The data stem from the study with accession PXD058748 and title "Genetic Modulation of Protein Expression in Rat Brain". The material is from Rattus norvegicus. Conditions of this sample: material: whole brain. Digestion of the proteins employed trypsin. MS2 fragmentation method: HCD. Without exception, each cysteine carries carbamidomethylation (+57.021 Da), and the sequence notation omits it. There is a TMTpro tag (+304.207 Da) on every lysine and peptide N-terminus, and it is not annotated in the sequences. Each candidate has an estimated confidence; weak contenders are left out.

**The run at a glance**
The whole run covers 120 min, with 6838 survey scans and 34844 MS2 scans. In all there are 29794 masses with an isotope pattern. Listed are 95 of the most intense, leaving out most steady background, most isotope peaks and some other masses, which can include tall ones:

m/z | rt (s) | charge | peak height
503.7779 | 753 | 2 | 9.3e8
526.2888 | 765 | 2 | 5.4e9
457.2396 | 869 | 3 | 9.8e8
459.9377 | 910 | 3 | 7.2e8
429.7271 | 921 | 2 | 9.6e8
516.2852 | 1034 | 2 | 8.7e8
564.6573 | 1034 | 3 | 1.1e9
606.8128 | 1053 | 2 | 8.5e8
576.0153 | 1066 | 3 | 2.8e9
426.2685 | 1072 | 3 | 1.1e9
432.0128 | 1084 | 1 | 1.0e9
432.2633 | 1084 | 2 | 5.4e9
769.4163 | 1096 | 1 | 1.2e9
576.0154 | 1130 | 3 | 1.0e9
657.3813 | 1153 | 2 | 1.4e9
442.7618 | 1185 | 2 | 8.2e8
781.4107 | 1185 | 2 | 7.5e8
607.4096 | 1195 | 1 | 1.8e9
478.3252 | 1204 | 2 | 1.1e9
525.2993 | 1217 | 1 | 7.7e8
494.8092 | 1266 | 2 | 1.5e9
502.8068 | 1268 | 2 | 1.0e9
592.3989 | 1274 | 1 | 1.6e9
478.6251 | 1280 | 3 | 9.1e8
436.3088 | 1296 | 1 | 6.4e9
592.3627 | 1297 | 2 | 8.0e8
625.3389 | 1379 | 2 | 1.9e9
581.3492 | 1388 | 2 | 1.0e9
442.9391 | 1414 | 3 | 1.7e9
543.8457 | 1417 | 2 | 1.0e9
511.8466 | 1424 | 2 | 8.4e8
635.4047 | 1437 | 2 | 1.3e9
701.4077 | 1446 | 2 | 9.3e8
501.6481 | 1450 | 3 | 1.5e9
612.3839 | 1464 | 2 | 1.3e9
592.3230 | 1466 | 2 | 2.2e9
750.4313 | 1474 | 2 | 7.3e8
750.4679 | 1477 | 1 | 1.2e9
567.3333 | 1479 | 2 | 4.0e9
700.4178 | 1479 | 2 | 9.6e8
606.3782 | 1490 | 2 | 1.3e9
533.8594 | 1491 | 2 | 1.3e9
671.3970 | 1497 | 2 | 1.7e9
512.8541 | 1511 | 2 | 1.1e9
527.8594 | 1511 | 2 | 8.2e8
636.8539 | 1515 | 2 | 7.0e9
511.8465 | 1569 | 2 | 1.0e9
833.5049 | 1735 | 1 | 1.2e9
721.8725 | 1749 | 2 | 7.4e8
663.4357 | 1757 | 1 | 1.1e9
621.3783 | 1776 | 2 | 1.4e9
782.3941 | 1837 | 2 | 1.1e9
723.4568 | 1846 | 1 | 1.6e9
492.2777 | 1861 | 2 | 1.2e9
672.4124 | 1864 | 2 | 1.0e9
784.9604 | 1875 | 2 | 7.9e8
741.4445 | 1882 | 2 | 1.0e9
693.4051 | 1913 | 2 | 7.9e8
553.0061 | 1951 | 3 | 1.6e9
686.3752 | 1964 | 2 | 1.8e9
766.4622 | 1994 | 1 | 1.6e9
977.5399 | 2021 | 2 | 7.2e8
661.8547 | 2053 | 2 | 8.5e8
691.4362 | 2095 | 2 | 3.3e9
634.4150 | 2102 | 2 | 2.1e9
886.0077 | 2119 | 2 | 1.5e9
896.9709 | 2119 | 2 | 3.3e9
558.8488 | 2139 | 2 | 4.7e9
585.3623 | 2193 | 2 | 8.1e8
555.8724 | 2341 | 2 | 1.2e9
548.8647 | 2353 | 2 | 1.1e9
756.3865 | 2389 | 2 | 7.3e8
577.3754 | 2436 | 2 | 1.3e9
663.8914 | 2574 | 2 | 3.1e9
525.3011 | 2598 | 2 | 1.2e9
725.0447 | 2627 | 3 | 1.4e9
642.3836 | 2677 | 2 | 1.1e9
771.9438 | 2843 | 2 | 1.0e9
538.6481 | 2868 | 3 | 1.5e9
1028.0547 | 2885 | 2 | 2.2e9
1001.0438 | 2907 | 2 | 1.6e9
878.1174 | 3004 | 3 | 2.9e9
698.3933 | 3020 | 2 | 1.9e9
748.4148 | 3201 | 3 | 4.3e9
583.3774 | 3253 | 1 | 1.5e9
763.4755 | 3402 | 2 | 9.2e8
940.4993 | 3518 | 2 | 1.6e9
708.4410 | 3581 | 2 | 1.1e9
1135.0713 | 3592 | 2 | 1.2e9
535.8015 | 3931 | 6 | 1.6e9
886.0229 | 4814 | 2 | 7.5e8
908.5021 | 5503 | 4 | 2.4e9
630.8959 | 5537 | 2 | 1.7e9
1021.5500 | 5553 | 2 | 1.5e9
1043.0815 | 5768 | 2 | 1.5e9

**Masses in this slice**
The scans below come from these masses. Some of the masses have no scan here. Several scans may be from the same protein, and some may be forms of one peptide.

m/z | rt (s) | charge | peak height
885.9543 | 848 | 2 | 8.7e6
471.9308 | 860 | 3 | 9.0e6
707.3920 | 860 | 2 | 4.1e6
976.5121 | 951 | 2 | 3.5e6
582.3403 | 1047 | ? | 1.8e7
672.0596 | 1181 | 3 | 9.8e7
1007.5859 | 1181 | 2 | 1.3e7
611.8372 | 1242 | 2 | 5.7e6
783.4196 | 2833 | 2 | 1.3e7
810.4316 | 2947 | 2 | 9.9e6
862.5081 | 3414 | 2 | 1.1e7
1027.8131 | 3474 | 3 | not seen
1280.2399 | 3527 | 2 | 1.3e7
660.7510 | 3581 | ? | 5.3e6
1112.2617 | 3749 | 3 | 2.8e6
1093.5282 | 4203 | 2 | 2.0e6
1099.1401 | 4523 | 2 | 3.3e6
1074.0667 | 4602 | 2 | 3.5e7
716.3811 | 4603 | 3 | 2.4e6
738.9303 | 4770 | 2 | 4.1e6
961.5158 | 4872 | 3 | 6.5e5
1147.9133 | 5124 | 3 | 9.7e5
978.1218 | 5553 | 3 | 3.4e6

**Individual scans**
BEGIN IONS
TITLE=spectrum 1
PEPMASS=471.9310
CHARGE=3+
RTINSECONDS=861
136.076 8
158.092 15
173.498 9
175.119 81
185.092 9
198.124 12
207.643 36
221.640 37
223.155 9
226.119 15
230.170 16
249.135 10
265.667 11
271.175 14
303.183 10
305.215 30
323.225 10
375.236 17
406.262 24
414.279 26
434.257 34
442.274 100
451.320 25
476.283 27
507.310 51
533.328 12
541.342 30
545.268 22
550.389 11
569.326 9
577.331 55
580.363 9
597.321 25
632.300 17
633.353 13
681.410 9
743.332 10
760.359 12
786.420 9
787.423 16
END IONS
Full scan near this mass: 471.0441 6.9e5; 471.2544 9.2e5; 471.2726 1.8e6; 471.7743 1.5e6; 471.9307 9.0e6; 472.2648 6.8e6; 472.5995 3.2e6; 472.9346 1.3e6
Proposed sequence: HVIQSPSADR (confidence 0.99)
Protein: S-phase cyclin A-associated protein in the ER (Scaper, A0ABK0M1U7)
Ion assignments:
mz,ion
158.09,y1-NH3
175.12,y1
185.09,internal SP
221.64,b1²⁺
271.18,b2²⁺
305.22,intact tag
414.28,a1
442.27,b1
541.34,b2
545.27,y5
632.30,y6
743.33,y7-NH3
760.36,y7

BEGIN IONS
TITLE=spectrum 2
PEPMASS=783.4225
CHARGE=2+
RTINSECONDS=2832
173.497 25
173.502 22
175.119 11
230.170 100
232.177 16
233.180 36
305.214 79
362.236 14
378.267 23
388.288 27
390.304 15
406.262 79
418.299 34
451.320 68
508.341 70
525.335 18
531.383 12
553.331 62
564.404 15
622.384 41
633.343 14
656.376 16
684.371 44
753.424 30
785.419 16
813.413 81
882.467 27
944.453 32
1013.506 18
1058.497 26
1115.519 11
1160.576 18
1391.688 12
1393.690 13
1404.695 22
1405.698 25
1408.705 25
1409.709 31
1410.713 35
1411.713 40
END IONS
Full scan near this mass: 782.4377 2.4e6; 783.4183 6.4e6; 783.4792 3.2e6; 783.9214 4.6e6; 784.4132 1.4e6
Proposed sequence: TFMEMNGK (confidence 0.99)
Protein: Serine/threonine-protein phosphatase 2A 56 kDa regulatory subunit beta isoform (Ppp2r5b, Q80W83)
Ion assignments:
mz,ion
305.21,intact tag
378.27,a1
406.26,b1
451.32,y1
508.34,y2
525.34,a2
553.33,b2
622.38,y3
656.38,a3
684.37,b3
753.42,y4
785.42,a4
813.41,b4
882.47,y5
944.45,b5
1013.51,y6
1058.50,b6
1115.52,b7
1160.58,y7

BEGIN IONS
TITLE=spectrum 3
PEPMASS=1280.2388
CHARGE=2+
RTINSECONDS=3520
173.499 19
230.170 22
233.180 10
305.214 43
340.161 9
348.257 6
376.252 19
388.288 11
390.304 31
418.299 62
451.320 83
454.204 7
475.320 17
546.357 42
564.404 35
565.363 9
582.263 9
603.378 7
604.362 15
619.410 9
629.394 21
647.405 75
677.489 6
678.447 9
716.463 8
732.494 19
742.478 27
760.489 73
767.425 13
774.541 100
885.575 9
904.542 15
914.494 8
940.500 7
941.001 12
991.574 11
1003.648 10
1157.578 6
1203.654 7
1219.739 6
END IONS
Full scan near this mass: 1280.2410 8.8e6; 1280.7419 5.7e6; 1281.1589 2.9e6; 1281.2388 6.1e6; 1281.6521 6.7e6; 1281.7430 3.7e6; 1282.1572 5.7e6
Proposed sequence: IQTLPNQNQSQTQPLLK (confidence 0.99)
Protein: Cell division cycle and apoptosis regulator protein 1 (Ccar1, D4A2P1)
Ion assignments:
mz,ion
305.21,intact tag
340.16,internal PNQ
390.30,a1
418.30,b1
451.32,y1
454.20,internal PNQN
546.36,b2
564.40,y2
582.26,internal PNQNQ
619.41,a3
629.39,b3-H2O
647.41,b3
677.49,y3
732.49,a4
742.48,b4-H2O
760.49,b4
774.54,y4
885.58,y5-NH3
1003.65,y6
Another precursor seems to contribute: AVEYFQDNSPDSPELNK/2 at m/z 1281.15, with b2 475.32, y2 565.36, b3 604.36, y3 678.45, b4 767.43, y5 904.54, b5 914.49, y6 991.57, b7 1157.58, y8 1203.65

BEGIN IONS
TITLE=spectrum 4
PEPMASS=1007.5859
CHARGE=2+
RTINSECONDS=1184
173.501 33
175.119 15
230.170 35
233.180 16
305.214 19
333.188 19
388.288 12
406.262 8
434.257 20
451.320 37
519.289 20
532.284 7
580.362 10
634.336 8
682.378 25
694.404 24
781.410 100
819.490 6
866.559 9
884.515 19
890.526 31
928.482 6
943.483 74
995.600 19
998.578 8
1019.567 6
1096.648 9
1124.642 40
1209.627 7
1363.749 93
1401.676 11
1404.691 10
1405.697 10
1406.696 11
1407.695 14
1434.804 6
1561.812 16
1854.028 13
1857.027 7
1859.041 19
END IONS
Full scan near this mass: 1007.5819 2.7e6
Proposed sequence: EKEEPVNEK (confidence 0.99)
Protein: AFG3 like matrix AAA peptidase subunit 2 (Afg3l2, F1LN92)
Ion assignments:
mz,ion
305.21,intact tag
406.26,a1
434.26,b1
451.32,y1
580.36,y2
694.40,y3
866.56,b2
890.53,y5
995.60,b3
998.58,precursor-H2O²⁺
1019.57,y6
1096.65,a4
1124.64,b4
1434.80,b7

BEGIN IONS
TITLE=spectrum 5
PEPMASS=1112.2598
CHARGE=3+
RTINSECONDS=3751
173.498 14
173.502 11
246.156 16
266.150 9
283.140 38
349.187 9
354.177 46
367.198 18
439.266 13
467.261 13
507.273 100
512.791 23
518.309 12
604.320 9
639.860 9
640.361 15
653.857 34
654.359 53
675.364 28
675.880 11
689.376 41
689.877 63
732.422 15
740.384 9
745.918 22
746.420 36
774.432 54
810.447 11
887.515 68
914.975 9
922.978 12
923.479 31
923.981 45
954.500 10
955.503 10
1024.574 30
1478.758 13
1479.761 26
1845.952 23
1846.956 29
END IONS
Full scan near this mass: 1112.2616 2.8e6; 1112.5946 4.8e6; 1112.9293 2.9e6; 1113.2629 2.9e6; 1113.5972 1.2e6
Proposed sequence: SDPAVLHPGQALPPATPGLQESGPPLQEAR (confidence 0.90)
Protein: Protein transport protein sec16 (Sec16a, A0A8I5ZTA3)
Ion assignments:
mz,ion
246.16,y2
266.15,internal PPA
283.14,internal PGQ
354.18,internal PGQA
367.20,internal PPAT
467.26,internal PGQAL
507.27,b2
512.79,b7²⁺
518.31,internal PAVLH
604.32,b3
653.86,b10²⁺
654.36,b10²⁺ iso1
675.36,b4
689.38,b11²⁺
689.88,b11²⁺ iso1
745.92,b12²⁺
746.42,b12²⁺ iso1
774.43,b5
810.45,y7
887.52,b6
922.98,y18²⁺
954.50,y9
955.50,y9 iso1
1024.57,b7
1478.76,y14

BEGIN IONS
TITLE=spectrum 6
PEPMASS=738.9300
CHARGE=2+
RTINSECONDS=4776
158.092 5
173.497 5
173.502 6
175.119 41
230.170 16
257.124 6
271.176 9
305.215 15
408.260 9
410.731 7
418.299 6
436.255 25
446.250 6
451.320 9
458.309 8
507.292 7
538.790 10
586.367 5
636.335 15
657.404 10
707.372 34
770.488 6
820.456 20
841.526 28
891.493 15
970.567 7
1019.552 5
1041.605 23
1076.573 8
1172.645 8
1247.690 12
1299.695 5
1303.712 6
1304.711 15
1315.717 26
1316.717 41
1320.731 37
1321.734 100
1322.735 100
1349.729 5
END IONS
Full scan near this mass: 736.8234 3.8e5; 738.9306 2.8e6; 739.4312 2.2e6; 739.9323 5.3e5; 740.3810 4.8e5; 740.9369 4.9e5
Proposed sequence: MAEAIAQGLIR (confidence 0.99)
Protein: Pyrroline-5-carboxylate reductase 3 (Pycr3, A0A8I5Y6S6)
Ion assignments:
mz,ion
158.09,y1-NH3
175.12,y1
257.12,internal AQG
271.18,y2-NH3
305.22,intact tag
408.26,a1
436.26,b1
458.31,y4
507.29,b2
586.37,y5
636.34,b3
657.40,y6
707.37,b4
770.49,y7
820.46,b5
841.53,y8
891.49,b6
970.57,y9
1019.55,b7
1041.61,y10
1076.57,b8

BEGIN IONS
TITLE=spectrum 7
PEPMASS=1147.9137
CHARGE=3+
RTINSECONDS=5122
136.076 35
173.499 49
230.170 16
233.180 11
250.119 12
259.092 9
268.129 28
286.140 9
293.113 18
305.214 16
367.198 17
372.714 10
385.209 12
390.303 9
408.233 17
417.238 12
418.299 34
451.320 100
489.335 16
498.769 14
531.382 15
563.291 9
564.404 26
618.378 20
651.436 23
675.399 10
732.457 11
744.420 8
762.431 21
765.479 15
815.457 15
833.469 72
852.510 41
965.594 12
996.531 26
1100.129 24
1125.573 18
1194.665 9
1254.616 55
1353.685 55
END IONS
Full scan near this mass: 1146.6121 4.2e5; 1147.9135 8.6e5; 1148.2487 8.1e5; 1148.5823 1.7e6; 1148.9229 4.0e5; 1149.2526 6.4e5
Proposed sequence: LAEGSAYEEVPTSVMYSENDISNSIK (confidence 0.99)
Protein: 1-phosphatidylinositol 4,5-bisphosphate phosphodiesterase gamma-1 (Plcg1, P10686)
Ion assignments:
mz,ion
136.08,imm Y
259.09,internal EE
268.13,internal PTS-H2O
286.14,internal PTS
293.11,internal YE
305.21,intact tag
385.21,internal VPTS
390.30,a1
418.30,b1
451.32,y1
489.34,b2
564.40,y2
618.38,b3
651.44,y3
675.40,b4
744.42,b5-H2O
762.43,b5
765.48,y4
815.46,b6-H2O
833.47,b6
852.51,y5
965.59,y6
996.53,b7
1125.57,b8
1194.67,y8
1254.62,b9
1353.69,b10

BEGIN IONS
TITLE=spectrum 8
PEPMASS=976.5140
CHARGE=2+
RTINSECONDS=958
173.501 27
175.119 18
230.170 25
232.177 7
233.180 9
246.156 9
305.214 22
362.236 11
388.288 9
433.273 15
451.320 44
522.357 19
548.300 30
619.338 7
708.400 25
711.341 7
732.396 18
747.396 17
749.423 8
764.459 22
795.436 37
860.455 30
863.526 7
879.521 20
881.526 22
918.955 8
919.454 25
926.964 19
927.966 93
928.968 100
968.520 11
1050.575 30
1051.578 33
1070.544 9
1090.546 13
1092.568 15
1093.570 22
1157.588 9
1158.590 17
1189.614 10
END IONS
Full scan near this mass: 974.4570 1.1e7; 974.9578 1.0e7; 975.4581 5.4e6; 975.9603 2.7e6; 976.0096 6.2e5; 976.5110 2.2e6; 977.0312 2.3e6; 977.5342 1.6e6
Proposed sequence: GAGGGQQPAEPSCK (confidence 0.90)
Protein: Alpha-2A adrenergic receptor (Adra2a, P22909)
Ion assignments:
mz,ion
305.21,intact tag
362.24,b1
433.27,b2
451.32,y1
732.40,b6
795.44,y4
860.46,b7
1092.57,y7
1157.59,b10

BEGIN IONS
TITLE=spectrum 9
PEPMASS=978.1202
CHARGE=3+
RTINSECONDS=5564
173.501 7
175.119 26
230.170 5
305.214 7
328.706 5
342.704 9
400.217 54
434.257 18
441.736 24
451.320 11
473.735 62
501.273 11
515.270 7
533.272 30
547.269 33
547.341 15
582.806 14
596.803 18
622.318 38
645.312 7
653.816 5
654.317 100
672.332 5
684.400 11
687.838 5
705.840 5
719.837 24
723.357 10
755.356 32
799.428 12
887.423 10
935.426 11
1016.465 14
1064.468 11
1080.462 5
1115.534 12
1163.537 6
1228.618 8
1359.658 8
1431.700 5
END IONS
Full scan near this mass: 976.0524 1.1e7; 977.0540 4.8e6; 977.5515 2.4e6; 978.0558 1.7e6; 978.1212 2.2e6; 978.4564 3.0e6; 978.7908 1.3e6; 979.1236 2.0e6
Proposed sequence: ELHDM(ox)FVDMAM(ox)LVESQGEMIDR (confidence 0.99)
Protein: Syntaxin-1B (Stx1b, P61265)
Ion assignments:
mz,ion
175.12,y1
305.21,intact tag
342.70,b3²⁺
400.22,b4²⁺
434.26,b1
473.74,b5²⁺
547.27,b6²⁺
547.34,b2
596.80,b7²⁺
654.32,b8²⁺
684.40,b3
719.84,b9²⁺
755.36,b10²⁺
799.43,b4
935.43,y8
1064.47,y9
1163.54,y10
1359.66,y12-CH4SO

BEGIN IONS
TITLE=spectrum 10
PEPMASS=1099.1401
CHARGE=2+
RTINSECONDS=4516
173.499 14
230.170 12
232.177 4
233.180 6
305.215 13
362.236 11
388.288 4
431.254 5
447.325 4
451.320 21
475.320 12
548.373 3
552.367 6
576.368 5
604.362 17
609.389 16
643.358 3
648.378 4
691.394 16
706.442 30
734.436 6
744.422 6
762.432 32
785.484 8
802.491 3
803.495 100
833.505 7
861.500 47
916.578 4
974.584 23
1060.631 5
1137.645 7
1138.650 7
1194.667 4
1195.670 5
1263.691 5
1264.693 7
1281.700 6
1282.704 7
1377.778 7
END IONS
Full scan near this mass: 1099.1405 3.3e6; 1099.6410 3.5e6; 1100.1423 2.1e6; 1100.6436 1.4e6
Proposed sequence: GLESAVIYGSLPPGTK (confidence 0.99)
Protein: ATP-dependent RNA helicase SUPV3L1, mitochondrial (Supv3l1, Q5EBA1)
Ion assignments:
mz,ion
305.22,intact tag
362.24,b1
447.33,a2
451.32,y1
475.32,b2
552.37,y2
576.37,a3
604.36,b3
609.39,y3
691.39,b4
706.44,y4
734.44,a5
744.42,b5-H2O
762.43,b5
785.48,y5-H2O
803.50,y5
833.51,a6
861.50,b6
916.58,y6
974.58,b7
1060.63,y8
1137.65,b8
1138.65,b8 iso1
1194.67,b9
1195.67,b9 iso1
1263.69,b10-H2O
1264.69,b10-H2O iso1
1281.70,b10
1282.70,b10 iso1

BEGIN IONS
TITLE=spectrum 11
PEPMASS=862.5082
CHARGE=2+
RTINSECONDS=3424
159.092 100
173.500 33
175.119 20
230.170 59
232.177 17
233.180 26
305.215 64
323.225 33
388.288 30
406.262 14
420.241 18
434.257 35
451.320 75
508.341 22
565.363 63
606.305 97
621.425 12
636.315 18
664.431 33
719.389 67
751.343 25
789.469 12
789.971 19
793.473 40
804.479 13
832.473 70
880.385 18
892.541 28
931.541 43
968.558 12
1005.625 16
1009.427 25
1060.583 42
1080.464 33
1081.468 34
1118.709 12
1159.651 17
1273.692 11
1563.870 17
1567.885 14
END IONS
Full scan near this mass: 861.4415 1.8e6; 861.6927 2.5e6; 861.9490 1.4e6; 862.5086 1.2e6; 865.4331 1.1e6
Proposed sequence: EGDLIVEVNK (confidence 0.99)
Protein: Membrane-associated guanylate kinase, WW and PDZ domain-containing protein 1 (Magi1, Q4L1J4)
Ion assignments:
mz,ion
305.22,intact tag
406.26,a1
434.26,b1
451.32,y1
565.36,y2
606.31,b3
664.43,y3
719.39,b4
793.47,y4
804.48,a5
832.47,b5
892.54,y5
931.54,b6
1005.63,y6
1060.58,b7
1118.71,y7
1159.65,b8
1273.69,b9

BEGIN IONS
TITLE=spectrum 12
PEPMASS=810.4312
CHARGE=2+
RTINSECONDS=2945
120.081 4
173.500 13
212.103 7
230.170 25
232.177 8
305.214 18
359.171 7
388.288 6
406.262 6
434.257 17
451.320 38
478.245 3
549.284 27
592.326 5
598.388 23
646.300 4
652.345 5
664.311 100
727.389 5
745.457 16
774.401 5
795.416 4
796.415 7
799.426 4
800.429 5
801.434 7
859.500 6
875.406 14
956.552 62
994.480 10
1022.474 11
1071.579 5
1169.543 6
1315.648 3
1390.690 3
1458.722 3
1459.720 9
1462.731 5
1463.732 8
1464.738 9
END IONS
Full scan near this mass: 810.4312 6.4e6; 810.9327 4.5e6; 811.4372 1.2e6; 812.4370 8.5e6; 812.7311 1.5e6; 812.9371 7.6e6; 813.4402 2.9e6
Proposed sequence: EDDPNFFK (confidence 0.99)
Protein: Glutamate dehydrogenase 1, mitochondrial (Glud1, P10860)
Ion assignments:
mz,ion
120.08,imm F
212.10,internal PN
305.21,intact tag
359.17,internal PNF
406.26,a1
434.26,b1
451.32,y1
549.28,b2
598.39,y2
646.30,b3-H2O
664.31,b3
745.46,y3
801.43,precursor-H2O²⁺
859.50,y4
875.41,b5
956.55,y5
994.48,a6
1022.47,b6
1071.58,y6
1169.54,b7

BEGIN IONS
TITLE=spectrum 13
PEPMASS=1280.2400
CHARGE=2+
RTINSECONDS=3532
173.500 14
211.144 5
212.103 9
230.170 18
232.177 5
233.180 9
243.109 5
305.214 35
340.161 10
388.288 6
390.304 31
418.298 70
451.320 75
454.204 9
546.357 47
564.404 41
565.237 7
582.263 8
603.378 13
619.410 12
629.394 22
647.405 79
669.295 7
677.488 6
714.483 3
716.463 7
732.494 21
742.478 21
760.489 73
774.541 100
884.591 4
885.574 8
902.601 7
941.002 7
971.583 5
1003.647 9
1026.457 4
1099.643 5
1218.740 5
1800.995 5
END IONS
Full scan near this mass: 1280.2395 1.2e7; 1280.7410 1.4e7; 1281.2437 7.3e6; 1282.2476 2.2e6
Same precursor as scan 3 and at about the same time. Shared peaks include scan 3's b2, b3, b4, y1, y2, y3, y4 and y6.
Proposed sequence: IQTLPNQNQSQTQPLLK (confidence 0.99)
Protein: Cell division cycle and apoptosis regulator protein 1 (Ccar1, D4A2P1)
Ion assignments:
mz,ion
211.14,internal LP
212.10,internal PN
243.11,internal NQ
305.21,intact tag
340.16,internal PNQ
390.30,a1
418.30,b1
451.32,y1
454.20,internal PNQN
546.36,b2
564.40,y2
582.26,internal PNQNQ
619.41,a3
629.39,b3-H2O
647.41,b3
669.30,internal PNQNQS
677.49,y3
732.49,a4
742.48,b4-H2O
760.49,b4
774.54,y4
885.57,y5-NH3
902.60,y5
971.58,b6
1003.65,y6
1099.64,b7
1218.74,y8

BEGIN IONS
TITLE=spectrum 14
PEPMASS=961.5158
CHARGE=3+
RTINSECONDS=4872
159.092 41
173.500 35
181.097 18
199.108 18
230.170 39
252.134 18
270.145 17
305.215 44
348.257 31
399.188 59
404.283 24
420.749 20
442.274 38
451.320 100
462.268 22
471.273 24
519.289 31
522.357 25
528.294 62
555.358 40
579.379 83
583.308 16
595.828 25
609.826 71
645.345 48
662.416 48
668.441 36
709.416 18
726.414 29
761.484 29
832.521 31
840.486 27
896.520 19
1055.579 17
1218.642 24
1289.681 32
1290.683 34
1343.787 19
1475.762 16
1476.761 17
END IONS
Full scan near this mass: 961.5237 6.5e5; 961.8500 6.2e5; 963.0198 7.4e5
Proposed sequence: HLLGDTNYAWPTAEIAVM(ox)GAK (confidence 0.99)
Protein: Propionyl-CoA carboxylase beta chain, mitochondrial (Pccb, P07633)
Ion assignments:
mz,ion
159.09,imm W
181.10,internal PT-H2O
199.11,internal PT
252.13,internal PTA-H2O
270.15,internal PTA
305.22,intact tag
399.19,internal PTAE
420.75,b5²⁺
442.27,b1
451.32,y1
462.27,b6-H2O²⁺
471.27,b6²⁺
519.29,b7-H2O²⁺
522.36,y2
528.29,b7²⁺
555.36,b2
579.38,y3
583.31,internal PTAEIA
609.83,b8²⁺
645.35,b9²⁺
662.42,y4-CH4SO
668.44,b3
726.41,y4
761.48,y5-CH4SO
832.52,y6-CH4SO
840.49,b5
896.52,y6
1055.58,b7
1218.64,b8
1289.68,b9
1290.68,b9 iso1
1343.79,y11-CH4SO
1475.76,b10
1476.76,b10 iso1

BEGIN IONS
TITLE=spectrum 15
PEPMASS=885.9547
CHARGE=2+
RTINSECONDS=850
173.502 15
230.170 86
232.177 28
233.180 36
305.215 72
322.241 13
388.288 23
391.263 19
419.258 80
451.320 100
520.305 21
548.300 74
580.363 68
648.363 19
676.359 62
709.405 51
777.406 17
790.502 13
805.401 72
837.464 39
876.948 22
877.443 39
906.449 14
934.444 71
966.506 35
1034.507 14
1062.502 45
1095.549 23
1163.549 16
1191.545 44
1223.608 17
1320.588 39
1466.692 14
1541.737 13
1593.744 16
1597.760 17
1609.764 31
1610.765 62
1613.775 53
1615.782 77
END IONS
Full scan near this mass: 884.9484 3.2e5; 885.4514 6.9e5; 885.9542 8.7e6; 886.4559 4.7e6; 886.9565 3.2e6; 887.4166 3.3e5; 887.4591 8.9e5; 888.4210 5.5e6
Proposed sequence: NEQEEQEEK (confidence 0.99)
Protein: Phosphatase and actin regulator 1 (Phactr1, P62024)
Ion assignments:
mz,ion
305.22,intact tag
391.26,a1
419.26,b1
451.32,y1
520.31,a2
548.30,b2
580.36,y2
648.36,a3
676.36,b3
709.41,y3
777.41,a4
805.40,b4
837.46,y4
876.95,precursor-H2O²⁺
877.44,precursor-NH3²⁺
906.45,a5
934.44,b5
966.51,y5
1034.51,a6
1062.50,b6
1095.55,y6
1163.55,a7
1191.55,b7
1223.61,y7
1320.59,b8

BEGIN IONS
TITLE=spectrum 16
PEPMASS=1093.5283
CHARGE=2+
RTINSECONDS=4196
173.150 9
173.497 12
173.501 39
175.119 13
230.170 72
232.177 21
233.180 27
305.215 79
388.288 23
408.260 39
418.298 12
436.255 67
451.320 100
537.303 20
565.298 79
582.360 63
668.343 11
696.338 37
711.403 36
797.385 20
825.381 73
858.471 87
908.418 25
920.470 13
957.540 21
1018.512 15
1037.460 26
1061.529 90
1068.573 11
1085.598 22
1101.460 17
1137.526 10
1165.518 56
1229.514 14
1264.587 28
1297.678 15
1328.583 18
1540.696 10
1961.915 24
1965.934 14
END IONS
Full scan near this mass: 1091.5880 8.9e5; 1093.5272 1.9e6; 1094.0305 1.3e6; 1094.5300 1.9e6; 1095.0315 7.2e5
Proposed sequence: MEMEM(ox)EQVFEMK (confidence 0.99)
Protein: Septin-7 (Septin7, Q9WVC0)
Ion assignments:
mz,ion
305.22,intact tag
408.26,a1
436.26,b1
451.32,y1
537.30,a2
565.30,b2
582.36,y2
668.34,a3
696.34,b3
711.40,y3
797.39,a4
825.38,b4
858.47,y4
908.42,b5-CH4SO
957.54,y5
1037.46,b6-CH4SO
1061.53,precursor-CH4SO²⁺
1068.57,y6-NH3
1085.60,y6
1101.46,b6
1165.52,b7-CH4SO
1229.51,b7
1264.59,b8-CH4SO
1297.68,y8-CH4SO
1328.58,b8
1540.70,b10-CH4SO

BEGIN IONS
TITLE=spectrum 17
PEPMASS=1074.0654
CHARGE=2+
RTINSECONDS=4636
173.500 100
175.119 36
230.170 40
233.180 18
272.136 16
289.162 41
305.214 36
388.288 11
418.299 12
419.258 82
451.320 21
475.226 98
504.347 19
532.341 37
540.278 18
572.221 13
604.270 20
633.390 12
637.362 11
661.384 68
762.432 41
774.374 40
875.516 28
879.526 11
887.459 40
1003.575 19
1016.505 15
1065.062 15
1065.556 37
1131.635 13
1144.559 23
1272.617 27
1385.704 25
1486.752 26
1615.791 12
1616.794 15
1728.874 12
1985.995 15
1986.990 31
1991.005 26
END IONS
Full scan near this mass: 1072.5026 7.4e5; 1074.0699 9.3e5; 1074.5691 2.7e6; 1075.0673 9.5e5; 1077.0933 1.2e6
Proposed sequence: NLETLQQELGIEGENR (confidence 0.99)
Protein: AFG3 like matrix AAA peptidase subunit 2 (Afg3l2, F1LN92)
Ion assignments:
mz,ion
175.12,y1
272.14,y2-NH3
289.16,y2
305.21,intact tag
419.26,b1
475.23,y4
504.35,a2
532.34,b2
604.27,y5
633.39,a3
661.38,b3
762.43,b4
774.37,y7
875.52,b5
887.46,y8
1003.58,b6
1016.51,y9
1065.06,precursor-H2O²⁺
1065.56,precursor-NH3²⁺
1131.64,b7
1144.56,y10
1272.62,y11
1385.70,y12
1486.75,y13
1615.79,y14
1616.79,y14 iso1
1728.87,y15

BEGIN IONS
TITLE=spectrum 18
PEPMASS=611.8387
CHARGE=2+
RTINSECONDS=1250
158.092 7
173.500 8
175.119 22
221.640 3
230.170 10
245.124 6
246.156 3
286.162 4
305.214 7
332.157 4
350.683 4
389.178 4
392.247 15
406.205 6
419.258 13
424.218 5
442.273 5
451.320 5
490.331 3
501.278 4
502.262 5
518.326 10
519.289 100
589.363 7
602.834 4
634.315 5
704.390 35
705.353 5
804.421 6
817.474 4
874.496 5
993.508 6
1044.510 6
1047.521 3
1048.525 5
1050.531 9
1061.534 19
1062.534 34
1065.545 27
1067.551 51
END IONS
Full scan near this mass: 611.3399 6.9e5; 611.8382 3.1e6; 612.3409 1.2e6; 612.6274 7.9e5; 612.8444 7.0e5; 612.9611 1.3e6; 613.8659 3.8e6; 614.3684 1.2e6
Proposed sequence: NVADLGSSR (confidence 0.99)
Protein: Protein transport protein sec16 (Sec16a, A0A8I5ZTA3)
Ion assignments:
mz,ion
158.09,y1-NH3
175.12,y1
245.12,y2-NH3
305.21,intact tag
332.16,y3-NH3
389.18,y4-NH3
406.21,y4
419.26,b1
490.33,a2
501.28,y5-H2O
502.26,y5-NH3
518.33,b2
519.29,y5
589.36,b3
602.83,precursor-H2O²⁺
634.32,y6
704.39,b4
705.35,y7
804.42,y8
817.47,b5
874.50,b6

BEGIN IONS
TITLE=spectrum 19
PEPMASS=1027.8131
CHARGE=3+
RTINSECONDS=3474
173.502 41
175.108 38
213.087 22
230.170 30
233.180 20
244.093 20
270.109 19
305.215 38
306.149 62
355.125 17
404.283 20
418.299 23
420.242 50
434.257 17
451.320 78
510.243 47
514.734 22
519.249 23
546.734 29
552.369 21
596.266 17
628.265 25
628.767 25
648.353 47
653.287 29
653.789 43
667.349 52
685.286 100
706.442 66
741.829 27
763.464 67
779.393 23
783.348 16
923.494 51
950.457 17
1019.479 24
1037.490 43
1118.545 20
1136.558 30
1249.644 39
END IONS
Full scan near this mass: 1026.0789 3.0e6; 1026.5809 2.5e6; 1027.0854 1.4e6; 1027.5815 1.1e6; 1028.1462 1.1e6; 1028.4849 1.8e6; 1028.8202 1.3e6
Proposed sequence: DM(ox)HGDSEYNIM(ox)FGPDICGPGTK (confidence 0.90)
Protein: Calreticulin (Calr, P18418)
Ion assignments:
mz,ion
270.11,internal GPD
305.22,intact tag
420.24,b1
451.32,y1
546.73,b7²⁺
552.37,y2
628.27,b8²⁺
628.77,b8²⁺ iso1
685.29,b9²⁺
706.44,y4
741.83,b10²⁺
763.46,y5
923.49,y6

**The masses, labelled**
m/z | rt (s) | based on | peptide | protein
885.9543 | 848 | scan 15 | NEQEEQEEK | Phactr1
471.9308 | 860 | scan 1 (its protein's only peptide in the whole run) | HVIQSPSADR | Scaper (rests on one peptide)
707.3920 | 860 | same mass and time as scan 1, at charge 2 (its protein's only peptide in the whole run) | HVIQSPSADR | Scaper (rests on one peptide)
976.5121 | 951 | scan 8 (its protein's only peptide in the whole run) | GAGGGQQPAEPSCK | Adra2a (rests on one peptide)
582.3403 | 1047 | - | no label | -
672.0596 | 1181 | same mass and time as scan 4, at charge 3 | EKEEPVNEK | Afg3l2
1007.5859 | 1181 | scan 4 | EKEEPVNEK | Afg3l2
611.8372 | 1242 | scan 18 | NVADLGSSR | Sec16a
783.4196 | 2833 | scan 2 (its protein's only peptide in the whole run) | TFMEMNGK | Ppp2r5b (rests on one peptide)
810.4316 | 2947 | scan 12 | EDDPNFFK | Glud1
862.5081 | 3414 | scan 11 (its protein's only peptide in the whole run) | EGDLIVEVNK | Magi1 (rests on one peptide)
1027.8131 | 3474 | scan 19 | DM(ox)HGDSEYNIM(ox)FGPDICGPGTK | Calr
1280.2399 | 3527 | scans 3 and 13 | IQTLPNQNQSQTQPLLK | Ccar1
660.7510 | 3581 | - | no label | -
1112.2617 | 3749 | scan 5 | SDPAVLHPGQALPPATPGLQESGPPLQEAR | Sec16a
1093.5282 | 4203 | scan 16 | MEMEM(ox)EQVFEMK | Septin7
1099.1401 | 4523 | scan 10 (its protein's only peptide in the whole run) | GLESAVIYGSLPPGTK | Supv3l1 (rests on one peptide)
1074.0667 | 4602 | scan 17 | NLETLQQELGIEGENR | Afg3l2
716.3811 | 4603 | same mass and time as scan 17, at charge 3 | NLETLQQELGIEGENR | Afg3l2
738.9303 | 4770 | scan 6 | MAEAIAQGLIR | Pycr3
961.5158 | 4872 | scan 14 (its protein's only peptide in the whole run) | HLLGDTNYAWPTAEIAVM(ox)GAK | Pccb (rests on one peptide)
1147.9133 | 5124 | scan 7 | LAEGSAYEEVPTSVMYSENDISNSIK | Plcg1
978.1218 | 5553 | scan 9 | ELHDM(ox)FVDMAM(ox)LVESQGEMIDR | Stx1b

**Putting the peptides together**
- Scans 4 and 17: 2 peptides of AFG3 like matrix AAA peptidase subunit 2 (Afg3l2, F1LN92). These scans cover residues 224-239 and 791-799 of its 802 residues.
- Scans 5 and 18: 2 peptides of Protein transport protein sec16 (Sec16a, A0A8I5ZTA3). These scans cover residues 2001-2030 and 2058-2066 of its 2366 residues.